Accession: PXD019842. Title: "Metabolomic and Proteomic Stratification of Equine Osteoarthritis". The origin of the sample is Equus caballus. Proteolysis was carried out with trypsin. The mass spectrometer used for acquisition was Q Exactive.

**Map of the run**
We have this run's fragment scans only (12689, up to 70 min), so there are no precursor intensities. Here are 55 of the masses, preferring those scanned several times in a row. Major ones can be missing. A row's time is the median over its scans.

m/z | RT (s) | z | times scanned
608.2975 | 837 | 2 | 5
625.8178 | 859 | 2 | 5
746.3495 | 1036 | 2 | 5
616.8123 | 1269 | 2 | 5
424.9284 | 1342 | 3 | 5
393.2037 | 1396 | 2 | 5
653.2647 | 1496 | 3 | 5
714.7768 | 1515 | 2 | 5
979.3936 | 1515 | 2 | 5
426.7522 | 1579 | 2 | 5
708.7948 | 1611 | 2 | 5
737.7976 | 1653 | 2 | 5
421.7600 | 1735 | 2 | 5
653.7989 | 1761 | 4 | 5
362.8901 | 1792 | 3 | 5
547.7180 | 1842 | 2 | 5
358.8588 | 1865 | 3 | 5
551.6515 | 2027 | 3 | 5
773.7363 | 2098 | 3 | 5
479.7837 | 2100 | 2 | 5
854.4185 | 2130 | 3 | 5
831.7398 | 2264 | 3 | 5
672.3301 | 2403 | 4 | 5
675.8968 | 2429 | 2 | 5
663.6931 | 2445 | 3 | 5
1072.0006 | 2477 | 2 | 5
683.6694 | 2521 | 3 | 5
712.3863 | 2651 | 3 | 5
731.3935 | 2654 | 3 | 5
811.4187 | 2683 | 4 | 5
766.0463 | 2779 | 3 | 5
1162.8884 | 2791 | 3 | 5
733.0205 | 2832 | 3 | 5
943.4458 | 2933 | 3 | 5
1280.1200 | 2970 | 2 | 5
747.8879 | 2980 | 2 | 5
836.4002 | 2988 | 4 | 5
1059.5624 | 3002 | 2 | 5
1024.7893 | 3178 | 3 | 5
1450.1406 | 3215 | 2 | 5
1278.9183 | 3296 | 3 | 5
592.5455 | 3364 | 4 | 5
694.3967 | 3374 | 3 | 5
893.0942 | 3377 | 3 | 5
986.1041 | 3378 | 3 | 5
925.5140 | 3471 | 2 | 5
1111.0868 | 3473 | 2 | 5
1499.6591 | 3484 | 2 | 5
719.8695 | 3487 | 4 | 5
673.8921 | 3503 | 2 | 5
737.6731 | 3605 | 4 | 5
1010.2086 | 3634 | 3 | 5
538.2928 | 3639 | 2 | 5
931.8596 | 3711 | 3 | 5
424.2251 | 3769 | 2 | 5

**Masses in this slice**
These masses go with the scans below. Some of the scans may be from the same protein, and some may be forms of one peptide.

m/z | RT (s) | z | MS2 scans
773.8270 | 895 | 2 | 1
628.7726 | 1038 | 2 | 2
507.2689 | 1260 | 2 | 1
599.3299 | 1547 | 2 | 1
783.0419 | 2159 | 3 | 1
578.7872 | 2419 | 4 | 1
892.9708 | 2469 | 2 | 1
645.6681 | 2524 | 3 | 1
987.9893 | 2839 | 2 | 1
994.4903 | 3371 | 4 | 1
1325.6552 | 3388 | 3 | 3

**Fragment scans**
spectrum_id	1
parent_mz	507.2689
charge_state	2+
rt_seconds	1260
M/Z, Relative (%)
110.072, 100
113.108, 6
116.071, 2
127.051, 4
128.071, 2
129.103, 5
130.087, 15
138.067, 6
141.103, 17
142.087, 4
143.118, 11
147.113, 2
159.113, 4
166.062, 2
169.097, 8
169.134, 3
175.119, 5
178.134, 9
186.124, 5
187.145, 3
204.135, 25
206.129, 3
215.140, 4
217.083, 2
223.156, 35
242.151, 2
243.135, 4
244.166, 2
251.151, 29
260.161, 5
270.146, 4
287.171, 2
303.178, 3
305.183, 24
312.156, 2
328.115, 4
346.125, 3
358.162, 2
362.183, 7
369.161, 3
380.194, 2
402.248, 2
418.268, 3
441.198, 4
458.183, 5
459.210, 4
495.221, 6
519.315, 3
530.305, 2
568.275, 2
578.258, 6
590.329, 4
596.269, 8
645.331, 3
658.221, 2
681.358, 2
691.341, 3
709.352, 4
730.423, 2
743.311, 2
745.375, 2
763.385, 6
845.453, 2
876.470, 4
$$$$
What each peak is: none
Match: not identified

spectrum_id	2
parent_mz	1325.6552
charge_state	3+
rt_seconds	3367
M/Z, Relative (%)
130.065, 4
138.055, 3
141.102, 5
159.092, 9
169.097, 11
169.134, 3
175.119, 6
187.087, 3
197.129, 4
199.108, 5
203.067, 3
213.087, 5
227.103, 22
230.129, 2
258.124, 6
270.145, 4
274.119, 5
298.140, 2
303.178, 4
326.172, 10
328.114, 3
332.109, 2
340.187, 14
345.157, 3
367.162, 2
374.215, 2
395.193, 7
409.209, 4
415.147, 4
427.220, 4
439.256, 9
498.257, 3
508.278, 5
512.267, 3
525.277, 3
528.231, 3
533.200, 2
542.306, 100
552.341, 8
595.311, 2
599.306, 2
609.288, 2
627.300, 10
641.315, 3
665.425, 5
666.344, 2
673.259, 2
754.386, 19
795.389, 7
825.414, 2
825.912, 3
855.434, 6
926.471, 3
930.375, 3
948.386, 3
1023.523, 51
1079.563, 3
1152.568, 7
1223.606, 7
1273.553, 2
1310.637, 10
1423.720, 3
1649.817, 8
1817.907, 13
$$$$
What each peak is: 175.12 = y1 +R; 303.18 = y3 +GA; 374.22 = y4 +A; 542.31 = y6 +PA; 754.39 = y8 +PD; 855.43 = y9 +T; 926.47 = y10 +A; 1023.52 = y11 +P; 512.27 = y11^2; 1152.57 = y12 +E; 1223.61 = y13 +A; 1310.64 = y14 +S; 1423.72 = y15 +L; 1649.82 = y17 +PE; 825.41 = y17^2; 1817.91 = y19 +PA; 258.12 = b2 +AW; 345.16 = b3 +S; 948.39 = b9; 1273.55 = b12 +PVE; 525.28 = y6-NH3; 930.38 = b9-H2O; 230.13 = a2; 141.10 = int AP-CO; 169.10 = int AP; 169.13 = int PV-CO; 197.13 = int PV; 199.11 = int TP; 203.07 = int DS; 213.09 = int PD; 227.10 = int PE; 270.15 = int PAT; 274.12 = int WS; 298.14 = int APE; 326.17 = int PVE; 332.11 = int SDE; 340.19 = int PEL; 395.19 = int PAPE; 427.22 = int PELS; 439.26 = int PVEL; 498.26 = int PELSA; 508.28 = int PAPEL; 552.34 = int PVELL; 595.31 = int PAPELS; 627.30 = int PELSAE; 665.43 = int PVELLL; 159.09 = imm. W; 825.91 = y17^2 13C
Match: AWSWSGDSAPVELLLSDETLPAPELSAEPATPDPAAGAR
Estimated confidence: good, 90%
Protein: Alpha-1-B glycoprotein (A1BG, F6VJR6)

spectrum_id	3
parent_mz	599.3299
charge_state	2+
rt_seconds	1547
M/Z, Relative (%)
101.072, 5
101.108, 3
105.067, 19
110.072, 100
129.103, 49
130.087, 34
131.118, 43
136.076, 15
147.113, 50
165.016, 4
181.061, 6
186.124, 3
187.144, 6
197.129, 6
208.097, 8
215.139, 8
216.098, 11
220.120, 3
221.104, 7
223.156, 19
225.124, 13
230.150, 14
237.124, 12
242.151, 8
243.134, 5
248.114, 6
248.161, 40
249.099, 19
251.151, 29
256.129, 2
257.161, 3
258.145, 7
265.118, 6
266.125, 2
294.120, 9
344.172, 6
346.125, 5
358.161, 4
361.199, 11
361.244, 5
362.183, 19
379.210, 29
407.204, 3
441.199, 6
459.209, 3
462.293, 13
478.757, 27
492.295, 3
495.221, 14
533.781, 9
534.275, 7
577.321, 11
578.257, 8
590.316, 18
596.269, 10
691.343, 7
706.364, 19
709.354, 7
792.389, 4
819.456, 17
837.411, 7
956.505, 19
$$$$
What each peak is: 147.11 = y1 +K; 248.16 = y2 +T; 361.24 = y3 +L; 462.29 = y4 +T; 577.32 = y5 +D; 706.36 = y6 +E; 819.46 = y7 +L; 956.51 = y8 +H; 478.76 = y8^2; 242.15 = b2 +LQ; 379.21 = b3 +H; 492.30 = b4 +L; 837.41 = b7 +EDT; 129.10 = y1-H2O; 130.09 = y1-NH3; 230.15 = y2-H2O; 533.78 = y9-H2O^2; 534.28 = y9-NH3^2; 225.12 = b2-NH3; 361.20 = b3-H2O; 362.18 = b3-NH3; 187.14 = int TL-CO; 197.13 = int TL-H2O; 215.14 = int TL; 223.16 = int HL-CO; 243.13 = int LE; 251.15 = int HL; 266.13 = int QH; 346.13 = int EDT; 358.16 = int LED; 459.21 = int LEDT; 495.22 = int HLED; 101.07 = imm. Q; 101.11 = imm. K; 110.07 = imm. H
Match: LQHLEDTLTK
Estimated confidence: firm, 99%
Protein: Serpin family A member 1 (SERPINA1, F7CYP1)

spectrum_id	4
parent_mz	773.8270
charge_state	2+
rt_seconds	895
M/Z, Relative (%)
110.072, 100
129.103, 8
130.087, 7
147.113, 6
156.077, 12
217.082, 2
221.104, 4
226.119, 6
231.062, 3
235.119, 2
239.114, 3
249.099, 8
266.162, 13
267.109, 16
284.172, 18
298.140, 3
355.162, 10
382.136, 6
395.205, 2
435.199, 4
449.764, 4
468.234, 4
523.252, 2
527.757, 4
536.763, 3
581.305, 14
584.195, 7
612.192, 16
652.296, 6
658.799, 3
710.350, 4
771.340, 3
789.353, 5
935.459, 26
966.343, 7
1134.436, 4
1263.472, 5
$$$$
What each peak is: 147.11 = y1 +K; 284.17 = y2 +H; 581.31 = y5 +PAE; 710.35 = y6 +E; 935.46 = y8 +PQ; 468.23 = y8^2; 536.76 = y9^2 +H; 658.80 = y11^2 +N[Deamidated]E; 231.06 = b2 +DD; 612.19 = b5 +N[Deamidated]EH; 966.34 = b8 +PQE; 1134.44 = b10 +PA; 1263.47 = b11 +E; 129.10 = y1-H2O; 130.09 = y1-NH3; 266.16 = y2-H2O; 395.21 = y3-H2O; 527.76 = y9-H2O^2; 584.20 = a5; 226.12 = int PQ; 235.12 = int HP; 239.11 = int EH-CO; 249.10 = int EH-H2O; 267.11 = int EH; 298.14 = int EPA; 355.16 = int PQE; 382.14 = int N[Deamidated]EH; 435.20 = int PAEH; 523.25 = int PQEPA; 652.30 = int PQEPAE; 110.07 = imm. H
Match: DDN[Deamidated]EHPQEPAEHK
Estimated confidence: firm, 98%
Protein: Serpin family A member 1 (SERPINA1, F7CYP1)

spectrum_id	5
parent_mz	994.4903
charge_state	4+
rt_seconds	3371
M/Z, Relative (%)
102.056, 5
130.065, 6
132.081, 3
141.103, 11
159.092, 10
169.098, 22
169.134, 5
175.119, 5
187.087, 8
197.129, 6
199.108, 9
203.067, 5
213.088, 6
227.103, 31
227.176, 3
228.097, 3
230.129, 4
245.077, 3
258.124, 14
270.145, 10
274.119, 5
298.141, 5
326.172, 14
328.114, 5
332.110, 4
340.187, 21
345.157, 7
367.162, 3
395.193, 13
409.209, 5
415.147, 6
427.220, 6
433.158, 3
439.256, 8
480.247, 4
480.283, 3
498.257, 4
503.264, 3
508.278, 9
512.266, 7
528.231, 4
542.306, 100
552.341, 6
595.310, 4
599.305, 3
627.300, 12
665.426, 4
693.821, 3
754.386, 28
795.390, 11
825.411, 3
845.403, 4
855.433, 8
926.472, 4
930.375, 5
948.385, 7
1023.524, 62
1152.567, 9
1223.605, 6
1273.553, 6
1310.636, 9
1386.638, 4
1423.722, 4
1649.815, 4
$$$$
The same neutral mass as scan 2, at another charge and at about the same time. Shared peaks include that scan's y11, y11^2, y12, y13, y14, y15, y17 and y17^2.
What each peak is: 175.12 = y1 +R; 542.31 = y6; 754.39 = y8 +PD; 855.43 = y9 +T; 926.47 = y10 +A; 1023.52 = y11 +P; 512.27 = y11^2; 1152.57 = y12 +E; 1223.61 = y13 +A; 1310.64 = y14 +S; 1423.72 = y15 +L; 1649.82 = y17 +PE; 825.41 = y17^2; 258.12 = b2 +AW; 345.16 = b3 +S; 948.39 = b9; 1273.55 = b12 +PVE; 1386.64 = b13 +L; 503.26 = y11-H2O^2; 930.38 = b9-H2O; 230.13 = a2; 141.10 = int AP-CO; 169.10 = int AP; 169.13 = int PV-CO; 197.13 = int PV; 199.11 = int TP; 203.07 = int DS; 213.09 = int PD; 227.10 = int PE; 227.18 = int LL; 245.08 = int DE; 270.15 = int PAT; 274.12 = int WS; 298.14 = int APE; 326.17 = int PVE; 332.11 = int SDE; 340.19 = int PEL; 395.19 = int PAPE; 427.22 = int PELS; 433.16 = int SDET; 439.26 = int PVEL; 498.26 = int PELSA; 508.28 = int PAPEL; 552.34 = int PVELL; 595.31 = int PAPELS; 627.30 = int PELSAE; 665.43 = int PVELLL; 102.06 = imm. E; 159.09 = imm. W
Match: AWSWSGDSAPVELLLSDETLPAPELSAEPATPDPAAGAR
Estimated confidence: good, 90%
Protein: Alpha-1-B glycoprotein (A1BG, F6VJR6)

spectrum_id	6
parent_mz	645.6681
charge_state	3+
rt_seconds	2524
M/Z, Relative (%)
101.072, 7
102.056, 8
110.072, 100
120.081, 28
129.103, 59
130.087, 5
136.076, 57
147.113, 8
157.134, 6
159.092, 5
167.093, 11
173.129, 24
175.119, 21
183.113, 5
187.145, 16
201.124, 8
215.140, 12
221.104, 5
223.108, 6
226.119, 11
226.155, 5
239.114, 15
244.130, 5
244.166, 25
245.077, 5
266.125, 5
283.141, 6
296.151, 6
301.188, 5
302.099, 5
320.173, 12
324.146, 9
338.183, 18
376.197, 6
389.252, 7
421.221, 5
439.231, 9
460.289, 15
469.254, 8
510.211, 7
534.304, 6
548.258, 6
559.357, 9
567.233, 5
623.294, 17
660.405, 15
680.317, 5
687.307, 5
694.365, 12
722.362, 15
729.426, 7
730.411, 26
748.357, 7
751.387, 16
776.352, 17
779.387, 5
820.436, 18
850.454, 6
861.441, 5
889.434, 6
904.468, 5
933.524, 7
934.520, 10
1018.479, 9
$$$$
What each peak is: 147.11 = y1 +K; 469.25 = y4 +H[Carbamidomethyl]AG; 694.37 = y6 +PQ; 751.39 = y7 +G; 376.20 = y7^2; 850.45 = y8 +V; 324.15 = b2 +HW; 510.21 = b4 +AD; 623.29 = b5 +L; 722.36 = b6 +V; 129.10 = y1-H2O; 130.09 = y1-NH3; 904.47 = b8-H2O; 296.15 = a2; 283.14 = int GPQ; 548.26 = int PQH[Carbamidomethyl]AG; 101.07 = imm. Q; 110.07 = imm. H; 136.08 = imm. Y; 159.09 = imm. W
Match: HWADLVLSYVGPQH[Carbamidomethyl]AGK
Estimated confidence: fair, 70%
Protein: Alpha-1-B glycoprotein (A1BG, F6VJR6), if the peptide is right

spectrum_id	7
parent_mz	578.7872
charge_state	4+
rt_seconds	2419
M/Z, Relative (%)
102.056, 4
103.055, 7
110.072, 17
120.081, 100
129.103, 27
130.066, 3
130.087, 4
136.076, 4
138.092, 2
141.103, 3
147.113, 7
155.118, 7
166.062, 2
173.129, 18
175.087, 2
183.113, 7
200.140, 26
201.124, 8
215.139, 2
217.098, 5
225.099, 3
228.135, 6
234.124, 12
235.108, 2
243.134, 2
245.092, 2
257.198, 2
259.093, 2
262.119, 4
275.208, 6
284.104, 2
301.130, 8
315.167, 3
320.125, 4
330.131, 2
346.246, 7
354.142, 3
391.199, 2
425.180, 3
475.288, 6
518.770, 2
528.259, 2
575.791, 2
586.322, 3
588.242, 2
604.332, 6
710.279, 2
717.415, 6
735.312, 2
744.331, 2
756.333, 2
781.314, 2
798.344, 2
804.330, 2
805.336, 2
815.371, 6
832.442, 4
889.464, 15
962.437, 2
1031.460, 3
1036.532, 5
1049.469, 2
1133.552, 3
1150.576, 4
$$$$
What each peak is: 147.11 = y1 +K; 275.21 = y2 +K; 346.25 = y3 +A; 475.29 = y4 +E; 604.33 = y5 +E; 717.42 = y6 +I; 832.44 = y7 +D; 889.46 = y8 +G; 1036.53 = y9 +F; 518.77 = y9^2; 1150.58 = y10 +N; 575.79 = y10^2; 228.14 = b2 +NL; 391.20 = b3 +Y; 528.26 = b4 +H; 744.33 = b6 +SE; 815.37 = b7 +A; 962.44 = b8 +F; 1049.47 = b9 +S; 129.10 = y1-H2O; 130.09 = y1-NH3; 257.20 = y2-H2O; 586.32 = y5-H2O; 1133.55 = y10-NH3; 798.34 = b7-NH3; 1031.46 = b9-H2O; 200.14 = a2; 173.13 = int SI-CO; 183.11 = int SI-H2O; 201.12 = int SI; 215.14 = int IE-CO; 217.10 = int FS-H2O; 225.10 = int HS; 234.12 = int NF-CO; 235.11 = int FS; 243.13 = int IE; 259.09 = int EE; 262.12 = int NF; 301.13 = int YH; 315.17 = int SIN; 320.13 = int FGD; 330.13 = int EEA; 354.14 = int HSE; 425.18 = int HSEA; 102.06 = imm. E; 110.07 = imm. H; 120.08 = imm. F; 136.08 = imm. Y
Match: NLYHSEAFSINFGDIEEAKK
Estimated confidence: firm, 99%
Protein: a variant or close relative of Serpin family A member 1 (SERPINA1, F7CYP1)

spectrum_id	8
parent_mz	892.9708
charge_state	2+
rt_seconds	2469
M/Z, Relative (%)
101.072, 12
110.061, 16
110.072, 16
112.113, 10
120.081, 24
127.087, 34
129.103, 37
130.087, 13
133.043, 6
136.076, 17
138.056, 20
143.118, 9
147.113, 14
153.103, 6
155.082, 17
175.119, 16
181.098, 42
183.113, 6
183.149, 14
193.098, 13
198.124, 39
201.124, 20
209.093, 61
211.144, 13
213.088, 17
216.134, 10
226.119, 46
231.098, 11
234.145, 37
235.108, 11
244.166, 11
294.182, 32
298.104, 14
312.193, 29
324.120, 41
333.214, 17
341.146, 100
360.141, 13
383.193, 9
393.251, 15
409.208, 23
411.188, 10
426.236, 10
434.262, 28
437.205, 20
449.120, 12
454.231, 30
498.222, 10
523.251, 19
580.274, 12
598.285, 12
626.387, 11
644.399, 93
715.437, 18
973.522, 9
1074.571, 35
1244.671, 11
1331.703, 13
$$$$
What each peak is: 147.11 = y1 +K; 234.15 = y2 +S; 333.21 = y3 +V; 434.26 = y4 +T; 644.40 = y6 +PL; 715.44 = y7 +A; 973.52 = y9 +EE; 1074.57 = y10 +T; 1244.67 = y12 +GI; 1331.70 = y13 +S; 155.08 = b1 +[Delta:H(2)C(2)]-Q; 226.12 = b2 +A; 341.15 = b3 +D; 454.23 = b4 +L; 598.29 = b6 +SG; 129.10 = y1-H2O; 130.09 = y1-NH3; 216.13 = y2-H2O; 626.39 = y6-H2O; 209.09 = b2-NH3; 324.12 = b3-NH3; 437.21 = b4-NH3; 523.25 = b5-H2O; 580.27 = b6-H2O; 127.09 = a1; 198.12 = a2; 426.24 = a4; 183.11 = int LS-H2O; 183.15 = int PL-CO; 201.12 = int LS; 211.14 = int PL; 213.09 = int TE-H2O; 231.10 = int TE; 294.18 = int PLT-H2O; 312.19 = int PLT; 360.14 = int TEE; 101.07 = imm. Q
Match: [Delta:H(2)C(2)]-QADLSGITEEAPLTVSK
Estimated confidence: fair, 80%
Protein: a variant or close relative of Serpin family A member 1 (SERPINA1, F7CYP1), if the peptide is right

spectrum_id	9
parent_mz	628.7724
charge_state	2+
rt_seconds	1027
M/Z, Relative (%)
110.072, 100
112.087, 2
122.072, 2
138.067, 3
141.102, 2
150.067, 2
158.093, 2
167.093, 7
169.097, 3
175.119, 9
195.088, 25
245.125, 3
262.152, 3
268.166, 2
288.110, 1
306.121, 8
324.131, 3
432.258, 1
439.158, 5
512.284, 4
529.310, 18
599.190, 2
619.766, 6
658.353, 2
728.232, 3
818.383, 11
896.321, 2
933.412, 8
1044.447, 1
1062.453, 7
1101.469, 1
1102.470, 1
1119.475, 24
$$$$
What each peak is: 175.12 = y1 +R; 262.15 = y2 +S; 432.26 = y4 +AV; 529.31 = y5 +P; 658.35 = y6 +E; 818.38 = y7 +C[Carbamidomethyl]; 933.41 = y8 +D; 1062.45 = y9 +E; 1119.48 = y10 +G; 195.09 = b2 +HG; 324.13 = b3 +E; 439.16 = b4 +D; 599.19 = b5 +C[Carbamidomethyl]; 728.23 = b6 +E; 896.32 = b8 +PA; 158.09 = y1-NH3; 245.13 = y2-NH3; 512.28 = y5-NH3; 1044.45 = y9-H2O; 1101.47 = y10-H2O; 306.12 = b3-H2O; 167.09 = a2; 619.77 = p-H2O^2; 141.10 = int PA-CO; 169.10 = int PA; 268.17 = int PAV; 110.07 = imm. H; 112.09 = imm. R-NH3; 1102.47 = y10-H2O 13C
Match: HGEDC[Carbamidomethyl]EPAVSR
Estimated confidence: firm, 99%
Protein: Histidine-rich glycoprotein (hrg, A0A915VF08)

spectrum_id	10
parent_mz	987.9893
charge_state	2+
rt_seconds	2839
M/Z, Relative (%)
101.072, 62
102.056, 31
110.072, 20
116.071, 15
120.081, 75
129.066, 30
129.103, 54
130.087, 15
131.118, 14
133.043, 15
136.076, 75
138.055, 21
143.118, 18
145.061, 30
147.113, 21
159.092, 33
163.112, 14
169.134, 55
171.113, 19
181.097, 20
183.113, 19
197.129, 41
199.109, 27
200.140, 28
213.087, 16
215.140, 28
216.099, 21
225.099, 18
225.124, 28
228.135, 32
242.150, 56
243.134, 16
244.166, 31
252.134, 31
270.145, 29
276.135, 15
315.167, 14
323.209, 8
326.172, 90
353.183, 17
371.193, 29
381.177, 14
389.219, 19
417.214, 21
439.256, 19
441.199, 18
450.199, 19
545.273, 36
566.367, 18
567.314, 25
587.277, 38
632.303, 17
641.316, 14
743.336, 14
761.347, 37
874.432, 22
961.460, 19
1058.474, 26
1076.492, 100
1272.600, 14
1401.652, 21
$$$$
What each peak is: 199.11 = b2 +PT; 270.15 = b3 +A; 417.21 = b4 +F; 545.27 = b5 +Q; 632.30 = b6 +S; 761.35 = b7 +E; 874.43 = b8 +L; 961.46 = b9 +S; 1076.49 = b10 +D; 1401.65 = b13 +PVE; 145.06 = y2-H2O; 216.10 = y3-H2O; 315.17 = y4-H2O; 181.10 = b2-H2O; 252.13 = b3-H2O; 743.34 = b7-H2O; 1058.47 = b10-H2O; 171.11 = a2; 242.15 = a3; 389.22 = a4; 228.14 = int VAG; 326.17 = int PVE; 353.18 = int ELQ-H2O; 371.19 = int ELQ; 439.26 = int PVEL; 441.20 = int DPVE; 567.31 = int PVELQ; 101.07 = imm. Q; 102.06 = imm. E; 120.08 = imm. F
Match: PTAFQSELSDPVELQVAGS
Estimated confidence: firm, 99%
Protein: Alpha-1-B glycoprotein (A1BG, F6VJR6)

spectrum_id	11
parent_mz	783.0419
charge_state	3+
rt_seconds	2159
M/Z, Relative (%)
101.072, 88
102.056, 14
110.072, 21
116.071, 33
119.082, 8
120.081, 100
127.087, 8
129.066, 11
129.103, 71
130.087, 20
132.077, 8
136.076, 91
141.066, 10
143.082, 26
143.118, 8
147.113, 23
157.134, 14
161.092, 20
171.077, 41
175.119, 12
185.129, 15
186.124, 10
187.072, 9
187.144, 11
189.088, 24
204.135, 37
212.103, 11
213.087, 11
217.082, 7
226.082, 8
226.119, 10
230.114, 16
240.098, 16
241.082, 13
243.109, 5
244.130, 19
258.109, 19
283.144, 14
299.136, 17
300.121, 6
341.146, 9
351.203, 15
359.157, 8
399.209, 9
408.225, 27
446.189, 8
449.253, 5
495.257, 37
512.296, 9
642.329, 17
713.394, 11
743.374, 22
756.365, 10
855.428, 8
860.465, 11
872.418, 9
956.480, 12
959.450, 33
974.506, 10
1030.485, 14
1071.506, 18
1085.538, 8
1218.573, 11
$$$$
What each peak is: 147.11 = y1 +K; 204.14 = y2 +G; 351.20 = y3 +F; 408.23 = y4 +G; 495.26 = y5 +S; 642.33 = y6 +F; 743.37 = y7 +T; 872.42 = y8 +E; 959.45 = y9 +S; 1030.49 = y10 +A; 189.09 = b2 +ST; 446.19 = b4 +QE; 129.10 = y1-H2O; 130.09 = y1-NH3; 186.12 = y2-H2O; 1071.51 = y20-NH3^2; 171.08 = b2-H2O; 299.14 = b3-H2O; 300.12 = b3-NH3; 161.09 = a2; 341.15 = int TQE-H2O; 359.16 = int TQE; 101.07 = imm. Q; 102.06 = imm. E; 120.08 = imm. F
Match: STQETIDKTANQASETFSGFGK
Estimated confidence: firm, 99%
Protein: Synuclein gamma (SNCG, A0A9L0TEJ9)

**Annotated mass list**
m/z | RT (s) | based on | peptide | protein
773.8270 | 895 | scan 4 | DDN[Deamidated]EHPQEPAEHK | SERPINA1
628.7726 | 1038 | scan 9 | HGEDC[Carbamidomethyl]EPAVSR | hrg
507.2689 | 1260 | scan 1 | no label | -
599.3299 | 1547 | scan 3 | LQHLEDTLTK | SERPINA1
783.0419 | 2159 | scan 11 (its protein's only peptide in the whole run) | STQETIDKTANQASETFSGFGK | SNCG (rests on one peptide)
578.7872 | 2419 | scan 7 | NLYHSEAFSINFGDIEEAKK | a variant or close relative of SERPINA1
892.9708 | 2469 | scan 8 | [Delta:H(2)C(2)]-QADLSGITEEAPLTVSK (uncertain) | a variant or close relative of SERPINA1, if the peptide is right
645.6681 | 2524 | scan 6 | HWADLVLSYVGPQH[Carbamidomethyl]AGK (uncertain) | A1BG, if the peptide is right
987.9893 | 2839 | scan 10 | PTAFQSELSDPVELQVAGS | A1BG
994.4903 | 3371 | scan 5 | AWSWSGDSAPVELLLSDETLPAPELSAEPATPDPAAGAR | A1BG
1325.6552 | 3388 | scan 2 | AWSWSGDSAPVELLLSDETLPAPELSAEPATPDPAAGAR | A1BG

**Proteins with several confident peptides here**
- Scans 2, 5 and 10: 2 peptides of Alpha-1-B glycoprotein (A1BG, F6VJR6). These scans cover residues 292-330 and 488-506 of its 506 residues. Scan 6 may belong here too.
- Scans 3, 4 and 7: 3 peptides of Serpin family A member 1 (SERPINA1, F7CYP1) or of its close relatives. Scan 8 may belong here too.